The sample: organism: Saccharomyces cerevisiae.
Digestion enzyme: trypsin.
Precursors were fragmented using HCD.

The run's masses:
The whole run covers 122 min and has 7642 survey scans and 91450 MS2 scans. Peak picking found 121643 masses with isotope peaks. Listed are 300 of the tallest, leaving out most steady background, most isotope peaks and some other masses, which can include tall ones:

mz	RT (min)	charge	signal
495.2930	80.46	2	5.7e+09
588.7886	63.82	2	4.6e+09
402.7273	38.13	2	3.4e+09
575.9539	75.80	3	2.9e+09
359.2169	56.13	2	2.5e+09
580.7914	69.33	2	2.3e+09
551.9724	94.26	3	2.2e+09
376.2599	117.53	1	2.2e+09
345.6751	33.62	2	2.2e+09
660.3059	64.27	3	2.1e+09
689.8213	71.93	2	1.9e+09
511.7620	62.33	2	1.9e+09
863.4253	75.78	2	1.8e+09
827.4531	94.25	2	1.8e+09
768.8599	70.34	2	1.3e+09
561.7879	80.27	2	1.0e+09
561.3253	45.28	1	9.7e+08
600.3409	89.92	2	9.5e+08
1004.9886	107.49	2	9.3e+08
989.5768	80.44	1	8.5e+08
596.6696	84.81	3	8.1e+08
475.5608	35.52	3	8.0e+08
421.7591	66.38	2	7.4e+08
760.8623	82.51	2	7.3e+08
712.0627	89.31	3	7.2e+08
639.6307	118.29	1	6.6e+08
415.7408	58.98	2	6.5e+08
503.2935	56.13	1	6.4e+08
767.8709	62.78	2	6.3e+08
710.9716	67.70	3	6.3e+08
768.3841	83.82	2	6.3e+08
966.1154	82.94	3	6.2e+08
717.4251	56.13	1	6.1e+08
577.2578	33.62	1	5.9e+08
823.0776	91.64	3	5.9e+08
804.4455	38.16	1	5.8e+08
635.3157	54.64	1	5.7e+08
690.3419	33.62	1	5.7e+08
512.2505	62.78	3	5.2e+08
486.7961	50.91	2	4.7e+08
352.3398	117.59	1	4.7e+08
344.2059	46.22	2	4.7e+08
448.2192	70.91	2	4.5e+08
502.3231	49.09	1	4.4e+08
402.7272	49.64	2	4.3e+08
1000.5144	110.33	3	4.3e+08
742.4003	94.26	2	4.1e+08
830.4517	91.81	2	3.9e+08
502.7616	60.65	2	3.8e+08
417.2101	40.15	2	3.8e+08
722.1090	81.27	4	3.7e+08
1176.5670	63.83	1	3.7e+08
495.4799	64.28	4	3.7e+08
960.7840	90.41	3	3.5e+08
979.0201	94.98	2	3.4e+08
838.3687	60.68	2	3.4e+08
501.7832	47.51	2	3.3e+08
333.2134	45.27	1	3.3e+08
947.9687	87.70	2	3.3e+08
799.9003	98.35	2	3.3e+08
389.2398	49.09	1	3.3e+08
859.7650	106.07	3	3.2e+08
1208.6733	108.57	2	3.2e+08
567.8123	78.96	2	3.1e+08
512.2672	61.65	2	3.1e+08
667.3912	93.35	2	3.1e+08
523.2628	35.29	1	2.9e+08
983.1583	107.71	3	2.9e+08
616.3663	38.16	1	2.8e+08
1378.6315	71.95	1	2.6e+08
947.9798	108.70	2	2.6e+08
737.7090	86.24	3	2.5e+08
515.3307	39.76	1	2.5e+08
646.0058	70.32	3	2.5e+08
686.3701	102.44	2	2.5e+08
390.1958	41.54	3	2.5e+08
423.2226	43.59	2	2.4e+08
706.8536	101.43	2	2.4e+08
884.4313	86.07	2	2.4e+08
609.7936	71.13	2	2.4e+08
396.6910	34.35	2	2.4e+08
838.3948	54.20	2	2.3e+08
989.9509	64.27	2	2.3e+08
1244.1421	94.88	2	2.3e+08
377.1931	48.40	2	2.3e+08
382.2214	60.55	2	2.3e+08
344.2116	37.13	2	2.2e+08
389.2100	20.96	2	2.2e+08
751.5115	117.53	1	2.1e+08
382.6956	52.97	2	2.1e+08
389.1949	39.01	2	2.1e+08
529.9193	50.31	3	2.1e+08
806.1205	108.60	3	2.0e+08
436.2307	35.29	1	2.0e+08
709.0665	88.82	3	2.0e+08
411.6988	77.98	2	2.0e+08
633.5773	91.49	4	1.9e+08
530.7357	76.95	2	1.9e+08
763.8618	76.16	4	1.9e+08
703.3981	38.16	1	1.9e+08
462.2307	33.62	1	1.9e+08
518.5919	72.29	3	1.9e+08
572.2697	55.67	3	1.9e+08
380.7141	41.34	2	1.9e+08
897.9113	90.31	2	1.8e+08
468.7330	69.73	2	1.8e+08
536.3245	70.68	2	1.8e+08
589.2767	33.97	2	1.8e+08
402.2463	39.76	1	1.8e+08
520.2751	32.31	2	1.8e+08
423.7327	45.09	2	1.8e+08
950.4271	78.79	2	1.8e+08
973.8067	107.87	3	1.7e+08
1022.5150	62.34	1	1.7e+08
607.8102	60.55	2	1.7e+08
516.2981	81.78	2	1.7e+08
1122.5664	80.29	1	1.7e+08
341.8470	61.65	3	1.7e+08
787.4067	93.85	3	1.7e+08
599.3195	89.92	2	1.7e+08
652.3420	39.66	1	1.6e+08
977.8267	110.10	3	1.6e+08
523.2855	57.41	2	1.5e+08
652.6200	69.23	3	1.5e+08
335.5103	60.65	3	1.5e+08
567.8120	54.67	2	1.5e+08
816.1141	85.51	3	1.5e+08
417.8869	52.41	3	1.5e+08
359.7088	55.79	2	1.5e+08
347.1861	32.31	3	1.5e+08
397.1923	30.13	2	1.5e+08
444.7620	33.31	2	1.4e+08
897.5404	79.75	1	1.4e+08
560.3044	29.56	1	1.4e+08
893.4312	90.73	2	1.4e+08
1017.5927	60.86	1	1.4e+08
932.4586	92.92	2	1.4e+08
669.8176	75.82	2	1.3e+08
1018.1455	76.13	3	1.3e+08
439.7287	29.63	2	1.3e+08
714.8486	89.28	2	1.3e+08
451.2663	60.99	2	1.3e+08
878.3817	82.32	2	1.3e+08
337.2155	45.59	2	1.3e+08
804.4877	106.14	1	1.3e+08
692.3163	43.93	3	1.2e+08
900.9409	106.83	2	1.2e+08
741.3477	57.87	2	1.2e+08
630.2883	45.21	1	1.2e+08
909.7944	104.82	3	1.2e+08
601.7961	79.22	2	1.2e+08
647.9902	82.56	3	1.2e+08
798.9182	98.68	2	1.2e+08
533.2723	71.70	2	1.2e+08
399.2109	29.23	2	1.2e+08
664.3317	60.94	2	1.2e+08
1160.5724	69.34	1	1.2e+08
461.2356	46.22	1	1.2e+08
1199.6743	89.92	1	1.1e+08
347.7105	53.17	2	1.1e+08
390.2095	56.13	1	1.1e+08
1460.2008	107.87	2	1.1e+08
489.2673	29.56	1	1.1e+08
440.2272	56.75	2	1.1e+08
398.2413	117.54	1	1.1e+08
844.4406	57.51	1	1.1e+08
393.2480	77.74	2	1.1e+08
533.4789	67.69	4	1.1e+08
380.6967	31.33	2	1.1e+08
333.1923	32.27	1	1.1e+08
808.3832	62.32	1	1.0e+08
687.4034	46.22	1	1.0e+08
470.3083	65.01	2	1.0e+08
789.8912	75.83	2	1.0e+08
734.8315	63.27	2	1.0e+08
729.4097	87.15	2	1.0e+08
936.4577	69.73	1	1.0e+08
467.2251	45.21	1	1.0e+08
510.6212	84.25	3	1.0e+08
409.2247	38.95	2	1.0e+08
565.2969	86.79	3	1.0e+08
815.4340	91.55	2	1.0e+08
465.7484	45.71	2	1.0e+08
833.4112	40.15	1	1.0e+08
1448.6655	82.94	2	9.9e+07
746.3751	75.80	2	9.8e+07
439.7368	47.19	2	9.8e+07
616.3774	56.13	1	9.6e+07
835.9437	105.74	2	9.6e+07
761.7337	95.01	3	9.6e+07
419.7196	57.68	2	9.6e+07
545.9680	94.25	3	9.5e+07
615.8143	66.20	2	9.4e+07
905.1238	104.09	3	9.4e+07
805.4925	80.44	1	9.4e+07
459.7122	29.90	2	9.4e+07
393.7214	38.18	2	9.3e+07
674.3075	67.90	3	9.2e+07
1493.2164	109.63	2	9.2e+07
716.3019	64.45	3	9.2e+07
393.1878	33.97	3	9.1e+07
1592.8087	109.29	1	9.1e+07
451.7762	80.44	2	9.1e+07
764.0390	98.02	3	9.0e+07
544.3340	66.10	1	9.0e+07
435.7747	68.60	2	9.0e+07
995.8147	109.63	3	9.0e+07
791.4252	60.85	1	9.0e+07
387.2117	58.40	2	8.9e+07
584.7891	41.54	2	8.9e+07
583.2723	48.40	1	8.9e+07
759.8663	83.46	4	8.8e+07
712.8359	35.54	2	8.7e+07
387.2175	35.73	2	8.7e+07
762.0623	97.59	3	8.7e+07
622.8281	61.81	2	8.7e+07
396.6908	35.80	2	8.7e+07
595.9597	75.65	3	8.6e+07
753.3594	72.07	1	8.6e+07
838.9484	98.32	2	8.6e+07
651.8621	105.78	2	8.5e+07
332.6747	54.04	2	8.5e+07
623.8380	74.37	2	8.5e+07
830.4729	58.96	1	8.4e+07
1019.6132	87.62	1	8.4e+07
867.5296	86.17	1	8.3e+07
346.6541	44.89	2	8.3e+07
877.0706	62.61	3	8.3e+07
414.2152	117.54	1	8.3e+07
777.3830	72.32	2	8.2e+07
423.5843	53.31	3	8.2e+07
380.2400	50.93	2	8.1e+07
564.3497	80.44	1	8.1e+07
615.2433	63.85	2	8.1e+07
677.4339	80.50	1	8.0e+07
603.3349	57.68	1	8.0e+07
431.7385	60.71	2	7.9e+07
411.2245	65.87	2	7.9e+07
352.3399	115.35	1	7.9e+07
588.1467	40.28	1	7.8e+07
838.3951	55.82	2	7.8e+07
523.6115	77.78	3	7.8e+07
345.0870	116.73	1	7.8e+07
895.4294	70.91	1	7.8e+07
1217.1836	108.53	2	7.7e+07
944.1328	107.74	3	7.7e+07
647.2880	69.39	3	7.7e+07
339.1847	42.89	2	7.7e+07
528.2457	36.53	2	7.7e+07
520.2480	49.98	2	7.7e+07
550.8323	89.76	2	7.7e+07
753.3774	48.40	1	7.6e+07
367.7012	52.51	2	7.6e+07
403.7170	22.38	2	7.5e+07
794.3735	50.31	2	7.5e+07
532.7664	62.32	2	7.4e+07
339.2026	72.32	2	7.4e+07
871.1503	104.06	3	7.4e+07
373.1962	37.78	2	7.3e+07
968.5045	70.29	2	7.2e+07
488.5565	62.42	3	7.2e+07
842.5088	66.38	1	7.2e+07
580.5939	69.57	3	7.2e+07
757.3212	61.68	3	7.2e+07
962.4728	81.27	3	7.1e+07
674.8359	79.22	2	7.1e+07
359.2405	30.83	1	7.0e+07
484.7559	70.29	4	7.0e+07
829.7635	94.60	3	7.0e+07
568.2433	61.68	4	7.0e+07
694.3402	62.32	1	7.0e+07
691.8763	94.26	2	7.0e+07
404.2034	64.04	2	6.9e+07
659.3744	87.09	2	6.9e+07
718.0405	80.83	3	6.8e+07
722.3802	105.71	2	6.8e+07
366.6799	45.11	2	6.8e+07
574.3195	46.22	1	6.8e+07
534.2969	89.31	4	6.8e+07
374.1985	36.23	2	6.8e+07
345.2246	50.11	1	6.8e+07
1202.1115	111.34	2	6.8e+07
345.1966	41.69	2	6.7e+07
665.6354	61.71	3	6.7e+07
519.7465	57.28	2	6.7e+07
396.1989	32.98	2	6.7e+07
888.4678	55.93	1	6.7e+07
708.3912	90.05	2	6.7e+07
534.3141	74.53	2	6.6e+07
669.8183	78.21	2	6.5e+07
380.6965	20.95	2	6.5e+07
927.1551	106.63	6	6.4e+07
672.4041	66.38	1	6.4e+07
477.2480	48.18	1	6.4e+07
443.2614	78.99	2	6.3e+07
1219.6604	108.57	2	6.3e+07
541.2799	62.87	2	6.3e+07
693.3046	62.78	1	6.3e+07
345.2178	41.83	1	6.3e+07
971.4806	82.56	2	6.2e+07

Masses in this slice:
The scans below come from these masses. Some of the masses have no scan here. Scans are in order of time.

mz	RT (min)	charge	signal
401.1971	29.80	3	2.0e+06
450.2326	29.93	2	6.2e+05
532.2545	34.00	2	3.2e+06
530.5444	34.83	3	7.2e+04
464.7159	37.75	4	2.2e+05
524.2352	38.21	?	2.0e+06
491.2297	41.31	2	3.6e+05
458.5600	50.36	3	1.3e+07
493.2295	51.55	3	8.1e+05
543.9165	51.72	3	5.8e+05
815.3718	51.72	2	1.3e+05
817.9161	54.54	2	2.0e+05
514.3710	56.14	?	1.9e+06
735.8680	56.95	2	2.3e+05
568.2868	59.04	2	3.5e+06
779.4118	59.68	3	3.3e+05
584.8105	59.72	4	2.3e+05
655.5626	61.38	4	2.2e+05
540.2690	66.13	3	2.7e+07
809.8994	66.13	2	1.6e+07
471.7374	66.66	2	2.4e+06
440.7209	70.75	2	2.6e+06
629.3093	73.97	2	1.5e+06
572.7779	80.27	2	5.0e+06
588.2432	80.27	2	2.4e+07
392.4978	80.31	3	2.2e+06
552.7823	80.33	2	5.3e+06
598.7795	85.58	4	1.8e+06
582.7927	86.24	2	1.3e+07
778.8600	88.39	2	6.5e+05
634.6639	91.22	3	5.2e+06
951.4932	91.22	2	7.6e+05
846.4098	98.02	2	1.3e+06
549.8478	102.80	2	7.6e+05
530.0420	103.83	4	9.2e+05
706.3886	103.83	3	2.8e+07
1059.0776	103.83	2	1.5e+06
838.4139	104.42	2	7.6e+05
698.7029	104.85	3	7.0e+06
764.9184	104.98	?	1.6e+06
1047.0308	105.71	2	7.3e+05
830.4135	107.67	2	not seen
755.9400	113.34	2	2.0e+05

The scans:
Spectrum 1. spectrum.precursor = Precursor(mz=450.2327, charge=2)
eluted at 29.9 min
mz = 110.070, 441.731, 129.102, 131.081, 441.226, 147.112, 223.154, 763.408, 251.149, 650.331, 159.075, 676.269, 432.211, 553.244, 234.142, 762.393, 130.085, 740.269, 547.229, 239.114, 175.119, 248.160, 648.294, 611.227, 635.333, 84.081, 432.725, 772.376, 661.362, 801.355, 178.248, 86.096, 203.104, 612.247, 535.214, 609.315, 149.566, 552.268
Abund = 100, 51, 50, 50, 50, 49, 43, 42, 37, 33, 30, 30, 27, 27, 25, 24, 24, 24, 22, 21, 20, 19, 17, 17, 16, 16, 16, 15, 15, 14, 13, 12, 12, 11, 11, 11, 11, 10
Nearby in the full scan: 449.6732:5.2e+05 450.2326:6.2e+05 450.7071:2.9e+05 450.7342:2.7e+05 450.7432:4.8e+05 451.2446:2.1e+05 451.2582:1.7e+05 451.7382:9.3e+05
Assignment: HTAENLSK 0.95
Ions assigned: 147.112 -> y1, 234.142 -> y2, 661.362 -> y6, 762.393 -> y7, 239.114 -> b2, 553.244 -> b5, 129.102 -> y1-H2O, 130.085 -> y1-NH3, 441.226 -> parent-H2O++, 84.081 -> imm. K-NH3, 86.096 -> imm. L/I, 110.070 -> imm. H, 441.731 -> parent-H2O++ isotope

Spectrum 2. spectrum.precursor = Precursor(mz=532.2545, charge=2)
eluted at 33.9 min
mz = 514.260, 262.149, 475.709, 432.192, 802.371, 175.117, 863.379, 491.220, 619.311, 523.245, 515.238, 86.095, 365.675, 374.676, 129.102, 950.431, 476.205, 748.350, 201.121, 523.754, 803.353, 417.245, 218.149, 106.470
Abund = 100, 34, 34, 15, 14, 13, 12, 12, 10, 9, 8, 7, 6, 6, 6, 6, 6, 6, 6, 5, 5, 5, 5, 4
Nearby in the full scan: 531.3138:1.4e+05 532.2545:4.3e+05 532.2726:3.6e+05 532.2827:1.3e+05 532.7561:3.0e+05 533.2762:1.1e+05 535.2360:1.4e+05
Assignment: VTGSTSDPGSR 0.50; other 0.50
Ions assigned: 175.117 -> y1, 262.149 -> y2, 863.379 -> y9, 432.192 -> y9++, 201.121 -> b2, 515.238 -> b6-H2O, 523.245 -> parent-H2O++

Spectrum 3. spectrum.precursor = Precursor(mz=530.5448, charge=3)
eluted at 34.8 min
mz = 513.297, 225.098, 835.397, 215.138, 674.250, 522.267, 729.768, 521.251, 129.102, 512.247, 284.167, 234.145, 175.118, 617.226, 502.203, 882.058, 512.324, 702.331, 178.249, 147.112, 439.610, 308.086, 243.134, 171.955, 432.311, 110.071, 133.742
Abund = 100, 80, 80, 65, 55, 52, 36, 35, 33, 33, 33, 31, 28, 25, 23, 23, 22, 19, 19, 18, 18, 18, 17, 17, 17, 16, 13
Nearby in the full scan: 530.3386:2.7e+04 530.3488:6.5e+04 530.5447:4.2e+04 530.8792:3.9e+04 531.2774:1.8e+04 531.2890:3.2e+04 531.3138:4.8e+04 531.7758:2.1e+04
Assignment: LENDDDDDHDTASK 0.90
Ions assigned: 147.112 -> y1, 234.145 -> y2, 521.251 -> y5, 502.203 -> y9++, 617.226 -> y11++, 674.250 -> y12++, 243.134 -> b2, 129.102 -> y1-H2O, 729.768 -> y13-H2O++, 215.138 -> a2, 110.071 -> imm. H

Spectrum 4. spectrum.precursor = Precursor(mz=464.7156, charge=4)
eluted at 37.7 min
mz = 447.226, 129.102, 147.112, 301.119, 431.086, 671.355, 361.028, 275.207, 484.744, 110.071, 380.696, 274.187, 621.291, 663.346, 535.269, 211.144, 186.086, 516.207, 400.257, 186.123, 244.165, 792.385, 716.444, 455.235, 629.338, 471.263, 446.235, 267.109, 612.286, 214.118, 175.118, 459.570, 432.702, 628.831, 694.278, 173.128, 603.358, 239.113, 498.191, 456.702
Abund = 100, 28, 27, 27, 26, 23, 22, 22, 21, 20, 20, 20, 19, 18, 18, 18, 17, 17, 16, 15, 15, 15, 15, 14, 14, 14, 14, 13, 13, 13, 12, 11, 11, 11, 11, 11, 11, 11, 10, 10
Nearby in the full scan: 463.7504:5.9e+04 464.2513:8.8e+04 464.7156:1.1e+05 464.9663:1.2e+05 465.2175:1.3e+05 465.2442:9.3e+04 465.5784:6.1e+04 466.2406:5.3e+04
Assignment: NADTNVGDTPDHTQDKK 0.99
Ions assigned: 147.112 -> y1, 275.207 -> y2, 484.744 -> y8++, 535.269 -> y9++, 621.291 -> y11++, 186.086 -> b2, 301.119 -> b3, 516.207 -> b5, 129.102 -> y1-H2O, 612.286 -> y11-H2O++, 498.191 -> b5-H2O, 694.278 -> int(PDHTQD), 110.071 -> imm. H

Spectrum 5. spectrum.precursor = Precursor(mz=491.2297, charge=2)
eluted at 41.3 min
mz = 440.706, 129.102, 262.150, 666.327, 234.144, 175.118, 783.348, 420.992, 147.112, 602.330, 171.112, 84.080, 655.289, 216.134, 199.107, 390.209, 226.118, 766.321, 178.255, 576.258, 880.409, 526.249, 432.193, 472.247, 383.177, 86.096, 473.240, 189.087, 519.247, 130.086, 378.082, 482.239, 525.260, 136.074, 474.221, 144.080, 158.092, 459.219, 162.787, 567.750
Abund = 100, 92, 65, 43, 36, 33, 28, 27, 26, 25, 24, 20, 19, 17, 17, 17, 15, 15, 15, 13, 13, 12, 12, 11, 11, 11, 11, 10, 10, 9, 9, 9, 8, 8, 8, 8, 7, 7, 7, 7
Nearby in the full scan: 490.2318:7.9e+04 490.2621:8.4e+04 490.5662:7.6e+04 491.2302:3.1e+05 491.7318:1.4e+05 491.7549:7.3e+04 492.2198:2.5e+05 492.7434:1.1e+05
Assignment: TPQEYESK 0.99
Ions assigned: 147.112 -> y1, 234.144 -> y2, 526.249 -> y4, 655.289 -> y5, 783.348 -> y6, 880.409 -> y7, 440.706 -> y7++, 199.107 -> b2, 129.102 -> y1-H2O, 130.086 -> y1-NH3, 216.134 -> y2-H2O, 766.321 -> y6-NH3, 383.177 -> y6-H2O++, 432.193 -> y7-NH3++, 171.112 -> a2, 226.118 -> int(PQ), 84.080 -> imm. K-NH3, 136.074 -> imm. Y

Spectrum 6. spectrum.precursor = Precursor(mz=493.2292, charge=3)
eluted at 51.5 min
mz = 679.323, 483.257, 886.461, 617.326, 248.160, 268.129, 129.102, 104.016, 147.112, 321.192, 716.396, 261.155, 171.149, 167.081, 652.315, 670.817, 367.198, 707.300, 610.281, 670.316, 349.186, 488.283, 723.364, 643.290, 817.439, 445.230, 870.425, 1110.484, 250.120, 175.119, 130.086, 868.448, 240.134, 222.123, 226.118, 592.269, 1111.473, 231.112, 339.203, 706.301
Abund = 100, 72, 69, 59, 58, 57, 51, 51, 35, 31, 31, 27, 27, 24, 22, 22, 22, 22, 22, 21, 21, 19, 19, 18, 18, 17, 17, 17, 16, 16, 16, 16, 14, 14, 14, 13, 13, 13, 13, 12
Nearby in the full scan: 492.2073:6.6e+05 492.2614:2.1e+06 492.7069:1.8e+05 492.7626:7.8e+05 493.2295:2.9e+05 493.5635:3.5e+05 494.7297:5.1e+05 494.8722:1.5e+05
Assignment: C[+71.0371]GEIDHFKNDTK 0.80; other 0.20
Ions assigned: 147.112 -> y1, 248.160 -> y2, 445.230 -> y7++, 652.315 -> y11++, 129.102 -> y1-H2O, 130.086 -> y1-NH3

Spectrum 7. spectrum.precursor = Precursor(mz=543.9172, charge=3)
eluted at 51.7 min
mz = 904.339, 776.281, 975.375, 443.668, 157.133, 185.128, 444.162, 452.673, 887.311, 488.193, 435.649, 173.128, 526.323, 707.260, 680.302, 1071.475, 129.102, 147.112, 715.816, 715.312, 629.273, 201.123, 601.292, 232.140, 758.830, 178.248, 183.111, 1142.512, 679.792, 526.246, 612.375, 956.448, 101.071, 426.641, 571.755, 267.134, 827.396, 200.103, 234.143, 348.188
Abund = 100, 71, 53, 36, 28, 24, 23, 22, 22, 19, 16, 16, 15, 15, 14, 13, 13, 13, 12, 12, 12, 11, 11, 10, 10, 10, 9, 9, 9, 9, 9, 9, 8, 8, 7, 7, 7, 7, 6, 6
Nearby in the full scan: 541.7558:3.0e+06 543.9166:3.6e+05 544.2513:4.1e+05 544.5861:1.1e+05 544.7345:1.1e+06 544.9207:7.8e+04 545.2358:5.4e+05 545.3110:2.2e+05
Assignment: LSATDADEDNHLNSK 0.99
Ions assigned: 147.112 -> y1, 234.143 -> y2, 348.188 -> y3, 827.396 -> y7, 956.448 -> y8, 1071.475 -> y9, 1142.512 -> y10, 571.755 -> y10++, 629.273 -> y11++, 679.792 -> y12++, 715.312 -> y13++, 758.830 -> y14++, 201.123 -> b2, 129.102 -> y1-H2O, 183.111 -> b2-H2O, 173.128 -> a2, 715.816 -> y13++ isotope

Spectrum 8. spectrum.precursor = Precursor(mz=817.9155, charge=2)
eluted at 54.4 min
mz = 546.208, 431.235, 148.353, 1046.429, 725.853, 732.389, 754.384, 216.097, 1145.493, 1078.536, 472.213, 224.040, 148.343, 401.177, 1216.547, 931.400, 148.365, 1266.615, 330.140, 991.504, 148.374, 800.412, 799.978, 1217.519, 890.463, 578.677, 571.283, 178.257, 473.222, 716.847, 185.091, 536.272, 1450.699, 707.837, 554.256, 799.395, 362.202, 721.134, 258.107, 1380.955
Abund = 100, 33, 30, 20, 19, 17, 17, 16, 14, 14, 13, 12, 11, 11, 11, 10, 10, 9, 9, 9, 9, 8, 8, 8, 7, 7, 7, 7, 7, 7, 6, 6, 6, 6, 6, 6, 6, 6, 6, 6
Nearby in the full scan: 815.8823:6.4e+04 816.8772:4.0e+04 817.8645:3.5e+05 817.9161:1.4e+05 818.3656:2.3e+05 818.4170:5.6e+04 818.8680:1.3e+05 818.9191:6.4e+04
Assignment: ALPSSTSTSAPVSSTNK 0.99
Ions assigned: 362.202 -> y3, 536.272 -> y5, 732.389 -> y7, 890.463 -> y9, 991.504 -> y10, 1078.536 -> y11, 1266.615 -> y13, 1450.699 -> y15, 725.853 -> y15++, 716.847 -> y15-H2O++

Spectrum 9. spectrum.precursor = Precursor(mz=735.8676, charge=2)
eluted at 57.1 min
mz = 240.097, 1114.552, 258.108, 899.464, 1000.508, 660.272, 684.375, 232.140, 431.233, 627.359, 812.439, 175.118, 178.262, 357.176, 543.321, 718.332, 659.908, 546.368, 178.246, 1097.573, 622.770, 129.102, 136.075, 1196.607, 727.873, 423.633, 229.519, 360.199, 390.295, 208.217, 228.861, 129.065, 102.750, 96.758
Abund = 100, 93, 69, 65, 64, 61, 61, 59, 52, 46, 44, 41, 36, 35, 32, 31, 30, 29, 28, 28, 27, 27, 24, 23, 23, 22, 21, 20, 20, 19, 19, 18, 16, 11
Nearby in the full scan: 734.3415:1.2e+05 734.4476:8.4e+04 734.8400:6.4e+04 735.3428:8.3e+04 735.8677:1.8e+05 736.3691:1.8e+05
Assignment: [Acetyl]-SQVNTSQGPVAQGR 0.99
Ions assigned: 175.118 -> y1, 232.140 -> y2, 360.199 -> y3, 431.233 -> y4, 627.359 -> y6, 684.375 -> y7, 812.439 -> y8, 899.464 -> y9, 1000.508 -> y10, 1114.552 -> y11, 258.108 -> b2, 357.176 -> b3, 1196.607 -> y12-NH3, 240.097 -> b2-H2O

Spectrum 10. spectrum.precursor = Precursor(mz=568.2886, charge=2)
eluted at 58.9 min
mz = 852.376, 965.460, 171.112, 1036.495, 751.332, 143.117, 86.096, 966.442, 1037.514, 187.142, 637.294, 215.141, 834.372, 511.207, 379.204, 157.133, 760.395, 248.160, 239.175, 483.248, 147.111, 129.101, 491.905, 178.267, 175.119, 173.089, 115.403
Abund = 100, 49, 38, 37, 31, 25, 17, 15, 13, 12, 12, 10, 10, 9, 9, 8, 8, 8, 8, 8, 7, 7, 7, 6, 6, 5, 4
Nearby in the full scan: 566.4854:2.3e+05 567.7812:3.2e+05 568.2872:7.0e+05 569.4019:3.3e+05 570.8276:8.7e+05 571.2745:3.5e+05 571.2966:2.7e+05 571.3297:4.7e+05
Assignment: VAITNEEMTK 0.99
Ions assigned: 147.111 -> y1, 248.160 -> y2, 379.204 -> y3, 637.294 -> y5, 751.332 -> y6, 852.376 -> y7, 965.460 -> y8, 1036.495 -> y9, 171.112 -> b2, 129.101 -> y1-H2O, 834.372 -> y7-H2O, 143.117 -> a2, 86.096 -> imm. L/I

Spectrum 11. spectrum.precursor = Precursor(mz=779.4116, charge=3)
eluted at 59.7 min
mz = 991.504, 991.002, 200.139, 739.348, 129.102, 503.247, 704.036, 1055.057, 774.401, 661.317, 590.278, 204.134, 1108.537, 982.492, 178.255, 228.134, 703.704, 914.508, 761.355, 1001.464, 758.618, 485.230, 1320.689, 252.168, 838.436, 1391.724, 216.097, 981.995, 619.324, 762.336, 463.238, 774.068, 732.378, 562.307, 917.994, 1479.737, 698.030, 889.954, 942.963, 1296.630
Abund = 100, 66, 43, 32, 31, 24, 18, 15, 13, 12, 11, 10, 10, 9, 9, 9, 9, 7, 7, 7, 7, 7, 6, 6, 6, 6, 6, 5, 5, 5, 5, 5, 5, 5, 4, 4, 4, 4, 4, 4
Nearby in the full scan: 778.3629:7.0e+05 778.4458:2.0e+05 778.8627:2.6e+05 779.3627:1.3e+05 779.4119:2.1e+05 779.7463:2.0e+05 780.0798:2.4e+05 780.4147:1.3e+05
Assignment: NIKPGTRPVAQGEDVIASPSDGK 0.90
Ions assigned: 204.134 -> y2, 503.247 -> y5, 590.278 -> y6, 661.317 -> y7, 774.401 -> y8, 991.002 -> y20++, 1055.057 -> y21++, 703.704 -> y21+++, 228.134 -> b2, 732.378 -> b14++, 129.102 -> y1-H2O, 485.230 -> y5-H2O, 981.995 -> y20-H2O++, 982.492 -> y20-NH3++, 200.139 -> a2, 704.036 -> y21+++ isotope, 991.504 -> y20++ isotope

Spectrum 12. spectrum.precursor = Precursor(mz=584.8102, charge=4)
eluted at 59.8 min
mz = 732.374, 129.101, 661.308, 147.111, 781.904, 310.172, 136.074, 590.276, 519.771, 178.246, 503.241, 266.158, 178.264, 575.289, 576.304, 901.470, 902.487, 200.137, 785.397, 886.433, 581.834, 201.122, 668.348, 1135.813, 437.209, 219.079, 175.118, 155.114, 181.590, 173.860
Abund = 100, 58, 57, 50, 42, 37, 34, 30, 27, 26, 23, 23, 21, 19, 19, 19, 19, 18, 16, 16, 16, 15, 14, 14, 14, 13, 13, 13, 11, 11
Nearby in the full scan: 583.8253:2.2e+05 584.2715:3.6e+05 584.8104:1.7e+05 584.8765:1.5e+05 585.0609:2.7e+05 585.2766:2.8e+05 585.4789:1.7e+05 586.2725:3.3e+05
The same neutral mass as scan 11, at another charge and at about the same time. Recurring here: scan 11's b14++, y5, y6 and y7.
Assignment: NIKPGTRPVAQGEDVIASPSDGK 0.90
Ions assigned: 147.111 -> y1, 503.241 -> y5, 590.276 -> y6, 661.308 -> y7, 785.397 -> y16++, 581.834 -> b11++, 732.374 -> b14++, 781.904 -> b15++, 129.101 -> y1-H2O, 200.137 -> a2

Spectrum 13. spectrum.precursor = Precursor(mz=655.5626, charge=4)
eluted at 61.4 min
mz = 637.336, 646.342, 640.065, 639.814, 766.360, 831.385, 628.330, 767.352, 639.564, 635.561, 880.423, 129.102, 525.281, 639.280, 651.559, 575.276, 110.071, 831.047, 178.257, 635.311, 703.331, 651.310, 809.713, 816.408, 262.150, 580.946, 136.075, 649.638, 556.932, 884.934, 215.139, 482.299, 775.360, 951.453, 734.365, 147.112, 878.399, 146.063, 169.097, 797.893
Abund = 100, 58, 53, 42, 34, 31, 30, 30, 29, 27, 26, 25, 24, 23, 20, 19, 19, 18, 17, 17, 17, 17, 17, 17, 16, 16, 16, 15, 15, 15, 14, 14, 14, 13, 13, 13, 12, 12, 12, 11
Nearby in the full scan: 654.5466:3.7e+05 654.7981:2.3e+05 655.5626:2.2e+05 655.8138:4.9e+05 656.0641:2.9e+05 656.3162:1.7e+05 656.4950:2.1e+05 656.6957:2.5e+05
Assignment: KPEAFSDEM[Oxidation]RPVQHALQTM[Oxidation]ESR 0.90
Ions assigned: 262.150 -> y2, 639.280 -> y5, 880.423 -> y7, 951.453 -> y8, 831.047 -> y21+++, 775.360 -> b7, 766.360 -> b13++, 556.932 -> b14+++, 575.276 -> y5-CH4SO, 703.331 -> y6-CH4SO, 169.097 -> b3-H2O++, 639.564 -> parent-CH4SO++++, 651.310 -> parent-NH3++++, 110.071 -> imm. H, 639.814 -> parent-CH4SO++++ isotope, 640.065 -> parent-CH4SO++++ 2nd isotope, 651.559 -> parent-NH3++++ isotope, 831.385 -> y21+++ isotope

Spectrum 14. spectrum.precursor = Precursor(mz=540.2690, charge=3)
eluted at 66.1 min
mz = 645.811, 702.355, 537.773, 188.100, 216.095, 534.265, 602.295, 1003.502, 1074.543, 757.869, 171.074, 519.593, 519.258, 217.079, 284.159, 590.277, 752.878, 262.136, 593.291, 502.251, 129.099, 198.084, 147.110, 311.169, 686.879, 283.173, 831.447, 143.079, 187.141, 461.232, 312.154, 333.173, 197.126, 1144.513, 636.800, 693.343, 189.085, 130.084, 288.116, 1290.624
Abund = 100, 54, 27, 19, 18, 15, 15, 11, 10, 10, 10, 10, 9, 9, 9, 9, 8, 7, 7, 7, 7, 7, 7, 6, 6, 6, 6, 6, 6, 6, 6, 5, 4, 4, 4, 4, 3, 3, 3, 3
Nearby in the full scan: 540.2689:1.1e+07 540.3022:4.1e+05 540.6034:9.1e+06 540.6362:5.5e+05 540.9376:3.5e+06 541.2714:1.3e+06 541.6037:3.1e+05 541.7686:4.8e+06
Assignment: NTISEAGDKLEQADK 0.99
Ions assigned: 262.136 -> y2, 333.173 -> y3, 461.232 -> y4, 590.277 -> y5, 831.447 -> y7, 1003.502 -> y9, 502.251 -> y9++, 1074.543 -> y10, 537.773 -> y10++, 602.295 -> y11++, 1290.624 -> y12, 645.811 -> y12++, 702.355 -> y13++, 752.878 -> y14++, 216.095 -> b2, 593.291 -> y11-H2O++, 636.800 -> y12-H2O++, 693.343 -> y13-H2O++, 198.084 -> b2-H2O, 311.169 -> b3-H2O, 312.154 -> b3-NH3, 188.100 -> a2, 534.265 -> parent-H2O+++, 189.085 -> int(SE-CO), 217.079 -> int(SE), 288.116 -> int(SEA)

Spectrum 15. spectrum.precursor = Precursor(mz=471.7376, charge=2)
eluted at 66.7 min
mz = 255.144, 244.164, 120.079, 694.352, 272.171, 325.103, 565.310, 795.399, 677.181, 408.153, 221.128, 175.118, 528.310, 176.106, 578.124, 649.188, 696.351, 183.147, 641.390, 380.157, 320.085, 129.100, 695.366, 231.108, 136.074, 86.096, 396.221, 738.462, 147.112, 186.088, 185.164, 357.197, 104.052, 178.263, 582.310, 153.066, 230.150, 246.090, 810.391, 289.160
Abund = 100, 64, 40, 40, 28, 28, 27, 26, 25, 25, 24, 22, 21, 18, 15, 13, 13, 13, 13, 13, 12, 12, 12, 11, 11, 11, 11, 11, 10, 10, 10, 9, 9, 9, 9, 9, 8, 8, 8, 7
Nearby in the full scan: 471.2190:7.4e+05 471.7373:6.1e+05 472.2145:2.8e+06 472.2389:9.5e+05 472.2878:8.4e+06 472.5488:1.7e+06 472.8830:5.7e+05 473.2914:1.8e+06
Assignment: FTEYLNR 0.99
Ions assigned: 175.118 -> y1, 289.160 -> y2, 565.310 -> y4, 694.352 -> y5, 795.399 -> y6, 221.128 -> a2, 86.096 -> imm. L/I, 120.079 -> imm. F, 136.074 -> imm. Y

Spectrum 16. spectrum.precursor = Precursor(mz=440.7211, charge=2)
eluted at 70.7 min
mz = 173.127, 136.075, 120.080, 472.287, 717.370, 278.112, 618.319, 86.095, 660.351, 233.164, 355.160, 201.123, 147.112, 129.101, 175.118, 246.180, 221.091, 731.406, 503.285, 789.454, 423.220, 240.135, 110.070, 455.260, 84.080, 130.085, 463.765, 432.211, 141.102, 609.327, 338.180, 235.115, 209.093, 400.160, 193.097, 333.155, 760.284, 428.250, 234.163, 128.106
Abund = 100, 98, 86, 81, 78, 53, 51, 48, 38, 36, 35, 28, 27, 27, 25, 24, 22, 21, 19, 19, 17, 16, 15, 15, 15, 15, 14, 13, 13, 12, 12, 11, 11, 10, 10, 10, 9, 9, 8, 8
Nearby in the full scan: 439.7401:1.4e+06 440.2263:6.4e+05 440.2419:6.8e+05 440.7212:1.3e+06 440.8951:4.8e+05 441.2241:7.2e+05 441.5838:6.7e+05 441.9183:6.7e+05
Assignment: YGGMPSLR 0.99
Ions assigned: 175.118 -> y1, 472.287 -> y4, 660.351 -> y6, 717.370 -> y7, 221.091 -> b2, 278.112 -> b3, 455.260 -> y4-NH3, 193.097 -> a2, 432.211 -> parent-NH3++, 173.127 -> int(SL-CO), 201.123 -> int(SL), 86.095 -> imm. L/I, 136.075 -> imm. Y

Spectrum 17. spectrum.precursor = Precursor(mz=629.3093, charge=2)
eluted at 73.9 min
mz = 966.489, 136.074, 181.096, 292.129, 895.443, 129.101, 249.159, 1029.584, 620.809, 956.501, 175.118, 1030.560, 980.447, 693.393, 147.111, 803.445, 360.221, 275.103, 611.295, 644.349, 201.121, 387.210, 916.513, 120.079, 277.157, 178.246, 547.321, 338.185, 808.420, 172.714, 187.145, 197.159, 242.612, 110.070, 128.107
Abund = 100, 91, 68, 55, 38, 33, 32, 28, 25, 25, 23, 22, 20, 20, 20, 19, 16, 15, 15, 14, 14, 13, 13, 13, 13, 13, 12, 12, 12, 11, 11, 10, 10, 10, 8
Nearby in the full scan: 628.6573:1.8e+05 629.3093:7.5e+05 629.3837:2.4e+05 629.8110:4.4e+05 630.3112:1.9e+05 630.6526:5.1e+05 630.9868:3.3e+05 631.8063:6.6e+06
Assignment: YQASDFSVNVK 0.99
Ions assigned: 147.111 -> y1, 360.221 -> y3, 693.393 -> y6, 808.420 -> y7, 966.489 -> y9, 292.129 -> b2, 129.101 -> y1-H2O, 275.103 -> b2-NH3, 120.079 -> imm. F, 136.074 -> imm. Y

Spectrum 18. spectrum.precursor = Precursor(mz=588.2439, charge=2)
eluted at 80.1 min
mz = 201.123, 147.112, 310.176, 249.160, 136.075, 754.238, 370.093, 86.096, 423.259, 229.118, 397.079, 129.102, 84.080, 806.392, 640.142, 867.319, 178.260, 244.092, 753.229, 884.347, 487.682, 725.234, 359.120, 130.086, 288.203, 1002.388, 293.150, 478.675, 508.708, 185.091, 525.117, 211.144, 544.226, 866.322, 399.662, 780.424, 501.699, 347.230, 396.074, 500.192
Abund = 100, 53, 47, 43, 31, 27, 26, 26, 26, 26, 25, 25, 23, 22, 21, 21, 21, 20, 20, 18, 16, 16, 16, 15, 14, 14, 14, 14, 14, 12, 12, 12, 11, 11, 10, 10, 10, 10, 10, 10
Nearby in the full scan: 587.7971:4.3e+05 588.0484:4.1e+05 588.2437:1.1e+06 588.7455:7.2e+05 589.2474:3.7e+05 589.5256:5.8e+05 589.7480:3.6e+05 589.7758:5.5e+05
Assignment: DINEDILYK with an iron(III) ion in place of three protons (+52.911 Da); the site is not settled 0.90
Ions assigned: 147.112 -> y1, 310.176 -> y2, 423.259 -> y3, 780.424 -> y6, 396.074 -> b3, 525.117 -> b4, 640.142 -> b5, 753.229 -> b6, 866.322 -> b7, 129.102 -> y1-H2O, 130.086 -> y1-NH3, 293.150 -> y2-NH3, 725.234 -> a6, 359.120 -> int(NED), 84.080 -> imm. K-NH3, 86.096 -> imm. L/I, 136.075 -> imm. Y

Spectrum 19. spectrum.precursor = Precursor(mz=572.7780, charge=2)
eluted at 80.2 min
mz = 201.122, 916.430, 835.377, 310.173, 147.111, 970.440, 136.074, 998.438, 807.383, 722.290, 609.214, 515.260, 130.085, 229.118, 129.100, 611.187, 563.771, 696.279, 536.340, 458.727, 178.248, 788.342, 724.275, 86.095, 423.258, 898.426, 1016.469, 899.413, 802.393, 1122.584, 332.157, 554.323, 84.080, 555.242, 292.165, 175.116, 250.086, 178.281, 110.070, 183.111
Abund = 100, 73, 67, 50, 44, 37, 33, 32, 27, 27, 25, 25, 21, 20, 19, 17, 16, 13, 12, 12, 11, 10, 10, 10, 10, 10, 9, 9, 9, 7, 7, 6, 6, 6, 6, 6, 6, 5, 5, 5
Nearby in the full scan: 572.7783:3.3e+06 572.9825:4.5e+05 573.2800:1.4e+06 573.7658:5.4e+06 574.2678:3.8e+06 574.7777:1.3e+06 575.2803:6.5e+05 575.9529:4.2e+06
Against scan 18, this peptide measures about 30.93 Da lighter. Shared peaks include that scan's y1, y2 and y3. Shifted by that mass: scan 18's b5 to 609.214, b6 to 722.290, b7 to 835.377.
Assignment: DINEDILYK and a sodium ion in place of a proton (+21.982 Da), position not fixed by the fragments 0.90
Ions assigned: 147.111 -> y1, 310.173 -> y2, 423.258 -> y3, 536.340 -> y4, 802.393 -> y6, 916.430 -> y7, 458.727 -> y7++, 515.260 -> y8++, 229.118 -> b2, 609.214 -> b5, 722.290 -> b6, 835.377 -> b7, 998.438 -> b8, 129.100 -> y1-H2O, 130.085 -> y1-NH3, 292.165 -> y2-H2O, 898.426 -> y7-H2O, 899.413 -> y7-NH3, 201.122 -> a2, 807.383 -> a7, 970.440 -> a8, 563.771 -> parent-H2O++, 84.080 -> imm. K-NH3, 86.095 -> imm. L/I, 136.074 -> imm. Y

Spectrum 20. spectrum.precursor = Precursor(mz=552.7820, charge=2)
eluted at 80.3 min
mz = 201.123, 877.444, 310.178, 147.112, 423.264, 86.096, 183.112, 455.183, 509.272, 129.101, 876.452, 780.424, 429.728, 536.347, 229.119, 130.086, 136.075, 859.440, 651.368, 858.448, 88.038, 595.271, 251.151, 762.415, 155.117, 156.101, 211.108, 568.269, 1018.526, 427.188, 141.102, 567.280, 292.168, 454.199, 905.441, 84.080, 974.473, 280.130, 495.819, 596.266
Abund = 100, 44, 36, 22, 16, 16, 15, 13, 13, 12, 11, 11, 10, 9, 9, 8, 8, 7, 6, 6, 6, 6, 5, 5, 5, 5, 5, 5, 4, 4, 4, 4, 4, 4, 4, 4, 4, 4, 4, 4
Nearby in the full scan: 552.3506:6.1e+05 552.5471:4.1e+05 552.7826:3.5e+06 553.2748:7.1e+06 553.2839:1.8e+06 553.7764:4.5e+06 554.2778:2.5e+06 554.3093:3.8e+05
Relative to scan 19, this peptide measures about 39.99 Da lighter. Recurring here: that scan's b2, y1, y2, y3 and y4. Moved by the same mass: scan 19's y6 to 762.415, y7 to 876.452.
Assignment: DINE[Dehydrated]DILYK 0.65; D[Dehydrated]INEDILYK 0.15; other 0.20
Ions assigned for the leading candidate: 147.112 -> y1, 310.178 -> y2, 423.264 -> y3, 536.347 -> y4, 651.368 -> y5, 762.415 -> y6, 876.452 -> y7, 229.119 -> b2, 454.199 -> b4, 129.101 -> y1-H2O, 130.086 -> y1-NH3, 292.168 -> y2-H2O, 858.448 -> y7-H2O, 859.440 -> y7-NH3, 429.728 -> y7-H2O++, 211.108 -> b2-H2O, 88.038 -> a1, 201.123 -> a2, 84.080 -> imm. K-NH3, 86.096 -> imm. L/I, 136.075 -> imm. Y

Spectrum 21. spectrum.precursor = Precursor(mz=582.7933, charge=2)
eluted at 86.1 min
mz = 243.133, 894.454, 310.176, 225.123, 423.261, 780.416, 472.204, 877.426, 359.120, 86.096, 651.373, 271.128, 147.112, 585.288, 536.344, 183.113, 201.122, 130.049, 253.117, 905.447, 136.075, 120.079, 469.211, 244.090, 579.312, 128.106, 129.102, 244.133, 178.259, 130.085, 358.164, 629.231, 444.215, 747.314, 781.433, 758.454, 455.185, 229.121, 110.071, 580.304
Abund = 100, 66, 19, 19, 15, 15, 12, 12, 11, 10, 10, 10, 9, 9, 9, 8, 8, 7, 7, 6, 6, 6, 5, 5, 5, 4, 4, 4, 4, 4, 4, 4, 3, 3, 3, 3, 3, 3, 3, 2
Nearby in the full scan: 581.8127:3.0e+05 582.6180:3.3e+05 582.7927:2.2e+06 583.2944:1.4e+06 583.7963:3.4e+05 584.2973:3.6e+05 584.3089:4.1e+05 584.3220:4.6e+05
Against scan 18, the neutral mass is about 10.90 Da lighter. Recurring here: that scan's y1, y2, y3 and y6. Shifted by that mass: that scan's b5 to 629.231.
Assignment: [Acetyl]-DINEDILYK 0.75; other 0.25
Ions assigned: 147.112 -> y1, 310.176 -> y2, 423.261 -> y3, 536.344 -> y4, 651.373 -> y5, 780.416 -> y6, 894.454 -> y7, 271.128 -> b2, 629.231 -> b5, 129.102 -> y1-H2O, 130.085 -> y1-NH3, 877.426 -> y7-NH3, 253.117 -> b2-H2O, 130.049 -> a1, 243.133 -> a2, 359.120 -> int(NED), 472.204 -> int(INED), 86.096 -> imm. L/I, 136.075 -> imm. Y

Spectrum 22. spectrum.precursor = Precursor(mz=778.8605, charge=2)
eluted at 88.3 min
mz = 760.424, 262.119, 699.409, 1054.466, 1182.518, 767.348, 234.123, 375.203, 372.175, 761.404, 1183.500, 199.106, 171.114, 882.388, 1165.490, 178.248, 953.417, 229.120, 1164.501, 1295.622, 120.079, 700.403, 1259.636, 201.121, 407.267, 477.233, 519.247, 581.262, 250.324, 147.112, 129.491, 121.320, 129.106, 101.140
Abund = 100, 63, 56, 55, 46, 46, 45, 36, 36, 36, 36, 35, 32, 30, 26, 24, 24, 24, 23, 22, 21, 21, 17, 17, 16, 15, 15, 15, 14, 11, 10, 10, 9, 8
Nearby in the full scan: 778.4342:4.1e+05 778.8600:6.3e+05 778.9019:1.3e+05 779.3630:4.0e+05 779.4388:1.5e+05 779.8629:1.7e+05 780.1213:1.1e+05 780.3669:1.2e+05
Assignment: NFIQTADWEYNR 0.99
Ions assigned: 581.262 -> y4, 767.348 -> y5, 882.388 -> y6, 953.417 -> y7, 1054.466 -> y8, 1182.518 -> y9, 1295.622 -> y10, 262.119 -> b2, 375.203 -> b3, 1164.501 -> y9-H2O, 1165.490 -> y9-NH3, 234.123 -> a2, 120.079 -> imm. F

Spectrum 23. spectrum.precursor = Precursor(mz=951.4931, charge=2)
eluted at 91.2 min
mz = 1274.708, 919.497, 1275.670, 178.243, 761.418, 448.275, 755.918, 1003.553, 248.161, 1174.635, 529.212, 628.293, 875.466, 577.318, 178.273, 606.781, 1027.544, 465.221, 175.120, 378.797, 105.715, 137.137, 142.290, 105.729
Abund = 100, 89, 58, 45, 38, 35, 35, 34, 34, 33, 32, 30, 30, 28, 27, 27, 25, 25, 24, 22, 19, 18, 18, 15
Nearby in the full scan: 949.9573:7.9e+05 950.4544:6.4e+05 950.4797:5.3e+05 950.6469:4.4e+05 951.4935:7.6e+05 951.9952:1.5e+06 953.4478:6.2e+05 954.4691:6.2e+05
Assignment: FPM[Oxidation]HVTAVQNAIESITK 0.90
Ions assigned: 248.161 -> y2, 448.275 -> y4, 577.318 -> y5, 1003.553 -> y9, 1274.708 -> y12, 755.918 -> y14++, 628.293 -> b5, 919.497 -> parent-CH4SO++

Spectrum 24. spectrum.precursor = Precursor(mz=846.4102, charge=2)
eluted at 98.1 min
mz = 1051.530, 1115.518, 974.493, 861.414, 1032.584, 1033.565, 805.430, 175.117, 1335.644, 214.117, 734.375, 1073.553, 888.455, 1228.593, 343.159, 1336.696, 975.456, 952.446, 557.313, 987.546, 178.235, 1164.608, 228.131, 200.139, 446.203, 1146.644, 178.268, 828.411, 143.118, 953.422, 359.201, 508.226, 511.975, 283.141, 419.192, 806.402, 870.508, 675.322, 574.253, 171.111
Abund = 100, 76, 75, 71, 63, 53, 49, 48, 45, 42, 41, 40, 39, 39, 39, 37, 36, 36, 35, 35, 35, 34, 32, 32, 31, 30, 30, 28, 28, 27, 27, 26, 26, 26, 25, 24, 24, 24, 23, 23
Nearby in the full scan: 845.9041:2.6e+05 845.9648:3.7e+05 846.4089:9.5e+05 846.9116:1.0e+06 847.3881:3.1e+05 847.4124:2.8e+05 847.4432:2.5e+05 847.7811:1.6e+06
Assignment: VNSYIYM[Oxidation]ALIM[Oxidation]ADR 0.99
Ions assigned: 175.117 -> y1, 508.226 -> y4, 734.375 -> y6, 805.430 -> y7, 952.446 -> y8, 1115.518 -> y9, 1228.593 -> y10, 214.117 -> b2, 888.455 -> y8-CH4SO, 283.141 -> b3-H2O, 446.203 -> b4-H2O

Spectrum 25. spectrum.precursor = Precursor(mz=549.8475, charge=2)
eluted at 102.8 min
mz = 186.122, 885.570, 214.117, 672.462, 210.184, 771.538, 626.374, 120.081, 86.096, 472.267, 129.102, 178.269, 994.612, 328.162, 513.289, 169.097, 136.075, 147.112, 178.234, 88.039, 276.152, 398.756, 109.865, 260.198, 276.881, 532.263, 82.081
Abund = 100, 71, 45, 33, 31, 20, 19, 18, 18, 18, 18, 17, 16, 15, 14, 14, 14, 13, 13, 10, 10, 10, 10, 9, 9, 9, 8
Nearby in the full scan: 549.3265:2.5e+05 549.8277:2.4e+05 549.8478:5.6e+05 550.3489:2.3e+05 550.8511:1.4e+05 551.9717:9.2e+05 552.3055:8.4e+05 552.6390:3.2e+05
Assignment: NVNVISVLLK 0.99
Ions assigned: 147.112 -> y1, 260.198 -> y2, 672.462 -> y6, 771.538 -> y7, 885.570 -> y8, 214.117 -> b2, 328.162 -> b3, 129.102 -> y1-H2O, 186.122 -> a2, 86.096 -> imm. L/I

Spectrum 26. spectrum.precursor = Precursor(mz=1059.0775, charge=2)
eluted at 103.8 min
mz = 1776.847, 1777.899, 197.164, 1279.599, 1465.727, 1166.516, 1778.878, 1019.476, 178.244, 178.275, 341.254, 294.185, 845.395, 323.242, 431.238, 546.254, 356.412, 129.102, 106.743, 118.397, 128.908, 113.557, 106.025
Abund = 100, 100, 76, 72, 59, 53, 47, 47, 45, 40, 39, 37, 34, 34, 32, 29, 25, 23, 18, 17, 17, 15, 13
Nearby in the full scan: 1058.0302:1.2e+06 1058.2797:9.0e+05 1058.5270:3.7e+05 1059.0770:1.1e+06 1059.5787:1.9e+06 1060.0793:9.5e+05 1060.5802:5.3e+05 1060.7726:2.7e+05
Assignment: KVLPTLSVLFC[+71.0371]GEIDHFK 0.90
Ions assigned: 294.185 -> y2, 431.238 -> y3, 1019.476 -> y8, 1166.516 -> y9, 1279.599 -> y10, 1465.727 -> y12, 341.254 -> b3, 129.102 -> y1-H2O, 323.242 -> b3-H2O

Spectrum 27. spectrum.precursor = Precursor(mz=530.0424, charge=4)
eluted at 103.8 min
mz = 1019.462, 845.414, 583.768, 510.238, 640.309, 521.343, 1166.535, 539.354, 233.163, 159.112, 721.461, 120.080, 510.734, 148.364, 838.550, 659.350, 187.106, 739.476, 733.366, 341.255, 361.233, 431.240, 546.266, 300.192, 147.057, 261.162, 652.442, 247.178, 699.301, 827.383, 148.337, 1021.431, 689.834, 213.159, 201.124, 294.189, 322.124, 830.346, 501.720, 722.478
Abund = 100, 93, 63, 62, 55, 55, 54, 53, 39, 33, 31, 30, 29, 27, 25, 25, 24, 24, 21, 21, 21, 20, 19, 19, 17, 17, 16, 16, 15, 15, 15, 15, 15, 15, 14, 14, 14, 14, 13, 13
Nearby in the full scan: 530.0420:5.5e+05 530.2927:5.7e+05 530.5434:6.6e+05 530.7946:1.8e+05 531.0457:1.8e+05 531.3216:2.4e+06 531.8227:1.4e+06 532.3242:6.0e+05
The same neutral mass as scan 26, in a different charge state and at about the same time. Recurring here: scan 26's b3, y3, y8 and y9.
Assignment: KVLPTLSVLFC[+71.0371]GEIDHFK 0.90
Ions assigned: 431.240 -> y3, 546.266 -> y4, 659.350 -> y5, 845.414 -> y7, 1019.462 -> y8, 510.238 -> y8++, 1166.535 -> y9, 583.768 -> y9++, 640.309 -> y10++, 689.834 -> y11++, 733.366 -> y12++, 341.255 -> b3, 539.354 -> b5, 652.442 -> b6, 739.476 -> b7, 838.550 -> b8, 501.720 -> y8-NH3++, 521.343 -> b5-H2O, 721.461 -> b7-H2O, 361.233 -> b7-H2O++, 159.112 -> int(SV-CO), 187.106 -> int(SV), 201.124 -> int(LS), 213.159 -> int(VL), 233.163 -> int(LF-CO), 261.162 -> int(LF), 300.192 -> int(LSV), 322.124 -> int(FC[+71.0371]), 120.080 -> imm. F

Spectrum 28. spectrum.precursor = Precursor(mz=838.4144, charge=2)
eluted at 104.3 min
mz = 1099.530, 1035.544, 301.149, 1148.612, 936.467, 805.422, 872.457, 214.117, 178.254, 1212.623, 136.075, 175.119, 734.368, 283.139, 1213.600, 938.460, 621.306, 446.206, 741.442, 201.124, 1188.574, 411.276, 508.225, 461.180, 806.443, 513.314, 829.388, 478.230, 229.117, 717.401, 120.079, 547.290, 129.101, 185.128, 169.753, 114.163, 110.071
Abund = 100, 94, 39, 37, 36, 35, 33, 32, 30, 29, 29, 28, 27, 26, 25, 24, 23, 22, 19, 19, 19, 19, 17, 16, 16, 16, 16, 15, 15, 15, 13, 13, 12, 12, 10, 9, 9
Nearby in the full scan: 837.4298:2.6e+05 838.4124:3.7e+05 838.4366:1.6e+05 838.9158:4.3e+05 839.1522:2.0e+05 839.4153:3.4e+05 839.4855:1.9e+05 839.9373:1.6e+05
Compared with scan 24, this peptide measures about 15.99 Da lighter. The peaks in common include scan 24's b2, y1, y4 and y7. Shifted by that mass: scan 24's y8 to 936.467, y9 to 1099.530, y10 to 1212.623.
Assignment: VNSYIYMALIM[Oxidation]ADR 0.99
Ions assigned: 175.119 -> y1, 508.225 -> y4, 621.306 -> y5, 805.422 -> y7, 936.467 -> y8, 1099.530 -> y9, 1212.623 -> y10, 214.117 -> b2, 301.149 -> b3, 1148.612 -> y10-CH4SO, 283.139 -> b3-H2O, 446.206 -> b4-H2O, 185.128 -> int(AL), 478.230 -> int(NSYI), 136.075 -> imm. Y

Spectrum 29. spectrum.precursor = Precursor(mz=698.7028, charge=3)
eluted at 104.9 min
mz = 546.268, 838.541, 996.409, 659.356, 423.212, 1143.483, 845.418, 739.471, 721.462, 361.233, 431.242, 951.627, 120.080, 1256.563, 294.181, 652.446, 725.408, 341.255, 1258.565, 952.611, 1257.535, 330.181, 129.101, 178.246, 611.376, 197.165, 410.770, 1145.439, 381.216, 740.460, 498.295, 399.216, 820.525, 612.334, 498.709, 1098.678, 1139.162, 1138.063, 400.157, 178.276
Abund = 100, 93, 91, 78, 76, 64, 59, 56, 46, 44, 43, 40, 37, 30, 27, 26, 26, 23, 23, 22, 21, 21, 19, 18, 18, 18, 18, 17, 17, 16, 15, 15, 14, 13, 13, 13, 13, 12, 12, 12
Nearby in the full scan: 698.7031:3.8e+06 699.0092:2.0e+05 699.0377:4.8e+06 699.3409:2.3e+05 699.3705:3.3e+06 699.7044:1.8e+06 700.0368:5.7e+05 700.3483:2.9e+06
Assignment: KVLPTLSVLFC[+47.9847]GEIDHFK 0.40; other 0.60
Ions assigned: 294.181 -> y2, 431.242 -> y3, 546.268 -> y4, 659.356 -> y5, 330.181 -> y5++, 845.418 -> y7, 423.212 -> y7++, 996.409 -> y8, 498.709 -> y8++, 1143.483 -> y9, 1256.563 -> y10, 341.255 -> b3, 652.446 -> b6, 739.471 -> b7, 838.541 -> b8, 951.627 -> b9, 129.101 -> y1-H2O, 721.462 -> b7-H2O, 361.233 -> b7-H2O++, 820.525 -> b8-H2O, 410.770 -> b8-H2O++, 498.295 -> int(PTLSV), 611.376 -> int(PTLSVL), 120.080 -> imm. F

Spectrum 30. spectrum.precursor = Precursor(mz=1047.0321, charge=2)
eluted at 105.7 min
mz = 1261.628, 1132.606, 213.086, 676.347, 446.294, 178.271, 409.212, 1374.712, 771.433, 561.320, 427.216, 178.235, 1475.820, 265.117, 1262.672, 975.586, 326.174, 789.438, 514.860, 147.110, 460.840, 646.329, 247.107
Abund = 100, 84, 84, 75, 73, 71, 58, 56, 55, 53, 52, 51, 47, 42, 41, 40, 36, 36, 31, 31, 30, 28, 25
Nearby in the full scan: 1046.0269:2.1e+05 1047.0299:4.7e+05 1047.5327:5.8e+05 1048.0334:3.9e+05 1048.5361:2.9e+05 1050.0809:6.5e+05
Assignment: EYPDLTLETELIDN[Deamidated]SVLK 0.90
Ions assigned: 147.110 -> y1, 446.294 -> y4, 561.320 -> y5, 676.347 -> y6, 789.438 -> y7, 1132.606 -> y10, 1261.628 -> y11, 1374.712 -> y12, 771.433 -> y7-H2O, 265.117 -> a2, 213.086 -> int(PD), 427.216 -> int(PDLT)

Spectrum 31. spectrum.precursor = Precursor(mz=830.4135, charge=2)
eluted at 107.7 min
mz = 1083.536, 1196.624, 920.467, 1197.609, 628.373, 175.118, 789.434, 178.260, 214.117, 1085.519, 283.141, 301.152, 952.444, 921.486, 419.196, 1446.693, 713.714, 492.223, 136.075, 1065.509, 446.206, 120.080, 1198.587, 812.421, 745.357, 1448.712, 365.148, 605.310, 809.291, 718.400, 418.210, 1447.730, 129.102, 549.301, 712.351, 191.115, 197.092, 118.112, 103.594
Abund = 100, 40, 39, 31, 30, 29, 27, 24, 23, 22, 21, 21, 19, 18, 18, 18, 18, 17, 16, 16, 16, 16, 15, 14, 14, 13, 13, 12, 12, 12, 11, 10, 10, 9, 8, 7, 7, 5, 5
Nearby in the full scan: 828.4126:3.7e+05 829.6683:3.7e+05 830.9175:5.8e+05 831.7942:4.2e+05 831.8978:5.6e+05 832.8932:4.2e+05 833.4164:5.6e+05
Relative to scan 28, this peptide measures about 16.00 Da lighter. The peaks in common include scan 28's b2, b3 and y1. Moved by the same mass: scan 28's y4 to 492.223, y5 to 605.310, y7 to 789.434, y8 to 920.467, y9 to 1083.536.
Assignment: VNSYIYMALIMADR 0.99
Ions assigned: 175.118 -> y1, 492.223 -> y4, 605.310 -> y5, 718.400 -> y6, 789.434 -> y7, 920.467 -> y8, 1083.536 -> y9, 1196.624 -> y10, 1446.693 -> y12, 214.117 -> b2, 301.152 -> b3, 1065.509 -> y9-H2O, 197.092 -> b2-NH3, 283.141 -> b3-H2O, 446.206 -> b4-H2O, 365.148 -> int(NSY), 136.075 -> imm. Y

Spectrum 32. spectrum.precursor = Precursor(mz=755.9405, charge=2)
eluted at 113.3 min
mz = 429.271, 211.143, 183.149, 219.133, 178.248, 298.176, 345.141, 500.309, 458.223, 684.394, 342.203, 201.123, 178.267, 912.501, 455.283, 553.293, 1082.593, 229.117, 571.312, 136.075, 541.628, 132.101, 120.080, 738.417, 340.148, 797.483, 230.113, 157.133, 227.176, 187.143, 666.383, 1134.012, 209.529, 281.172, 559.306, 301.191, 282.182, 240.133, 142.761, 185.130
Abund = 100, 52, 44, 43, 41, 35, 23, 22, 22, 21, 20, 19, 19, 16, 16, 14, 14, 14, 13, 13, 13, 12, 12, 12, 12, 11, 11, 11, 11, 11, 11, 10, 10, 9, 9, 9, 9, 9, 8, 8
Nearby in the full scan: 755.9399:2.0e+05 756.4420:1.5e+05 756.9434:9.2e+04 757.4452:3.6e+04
Assignment: TQDLLLLDVAPLSL 0.99
Ions assigned: 132.101 -> y1, 219.133 -> y2, 429.271 -> y4, 500.309 -> y5, 230.113 -> b2, 345.141 -> b3, 458.223 -> b4, 571.312 -> b5, 684.394 -> b6, 797.483 -> b7, 912.501 -> b8, 1082.593 -> b10, 201.123 -> y2-H2O, 553.293 -> b5-H2O, 666.383 -> b6-H2O, 183.149 -> int(PL-CO), 211.143 -> int(PL), 227.176 -> int(LL), 229.117 -> int(DL), 282.182 -> int(APL), 298.176 -> int(PLS), 342.203 -> int(DLL), 455.283 -> int(DLLL)

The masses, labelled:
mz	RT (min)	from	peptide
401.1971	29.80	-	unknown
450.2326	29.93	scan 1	HTAENLSK
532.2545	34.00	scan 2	VTGSTSDPGSR (only a guess)
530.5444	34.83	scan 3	LENDDDDDHDTASK
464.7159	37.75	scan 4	NADTNVGDTPDHTQDKK
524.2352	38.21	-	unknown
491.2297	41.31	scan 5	TPQEYESK
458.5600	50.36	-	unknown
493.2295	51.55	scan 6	C[+71.0371]GEIDHFKNDTK (uncertain)
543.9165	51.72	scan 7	LSATDADEDNHLNSK
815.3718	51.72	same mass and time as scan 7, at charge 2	LSATDADEDNHLNSK
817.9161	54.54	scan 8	ALPSSTSTSAPVSSTNK
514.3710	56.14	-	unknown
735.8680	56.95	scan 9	[Acetyl]-SQVNTSQGPVAQGR
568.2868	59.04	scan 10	VAITNEEMTK
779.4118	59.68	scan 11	NIKPGTRPVAQGEDVIASPSDGK
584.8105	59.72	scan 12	NIKPGTRPVAQGEDVIASPSDGK
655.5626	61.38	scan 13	KPEAFSDEM[Oxidation]RPVQHALQTM[Oxidation]ESR
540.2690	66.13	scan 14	NTISEAGDKLEQADK
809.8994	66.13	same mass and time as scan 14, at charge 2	NTISEAGDKLEQADK
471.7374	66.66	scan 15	FTEYLNR
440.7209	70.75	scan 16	YGGMPSLR
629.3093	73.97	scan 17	YQASDFSVNVK
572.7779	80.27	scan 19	DINEDILYK plus a sodium ion in place of a proton (+21.982 Da), site not determined
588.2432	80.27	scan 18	DINEDILYK + an iron(III) ion in place of three protons (+52.911 Da) (site open)
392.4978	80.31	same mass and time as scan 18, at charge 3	DINEDILYK + an iron(III) ion in place of three protons (+52.911 Da) (site open)
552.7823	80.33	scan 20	DINE[Dehydrated]DILYK (uncertain)
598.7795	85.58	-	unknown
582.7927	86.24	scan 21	[Acetyl]-DINEDILYK (uncertain)
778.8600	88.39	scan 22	NFIQTADWEYNR
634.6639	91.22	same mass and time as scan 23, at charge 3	FPM[Oxidation]HVTAVQNAIESITK
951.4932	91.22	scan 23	FPM[Oxidation]HVTAVQNAIESITK
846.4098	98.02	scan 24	VNSYIYM[Oxidation]ALIM[Oxidation]ADR
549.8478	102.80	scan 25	NVNVISVLLK
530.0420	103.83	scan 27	KVLPTLSVLFC[+71.0371]GEIDHFK
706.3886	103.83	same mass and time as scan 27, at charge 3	KVLPTLSVLFC[+71.0371]GEIDHFK
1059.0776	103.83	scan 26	KVLPTLSVLFC[+71.0371]GEIDHFK
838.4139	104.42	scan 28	VNSYIYMALIM[Oxidation]ADR
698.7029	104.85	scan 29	KVLPTLSVLFC[+47.9847]GEIDHFK (only a guess)
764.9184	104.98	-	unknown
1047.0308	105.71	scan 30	EYPDLTLETELIDN[Deamidated]SVLK
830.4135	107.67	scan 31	VNSYIYMALIMADR
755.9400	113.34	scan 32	TQDLLLLDVAPLSL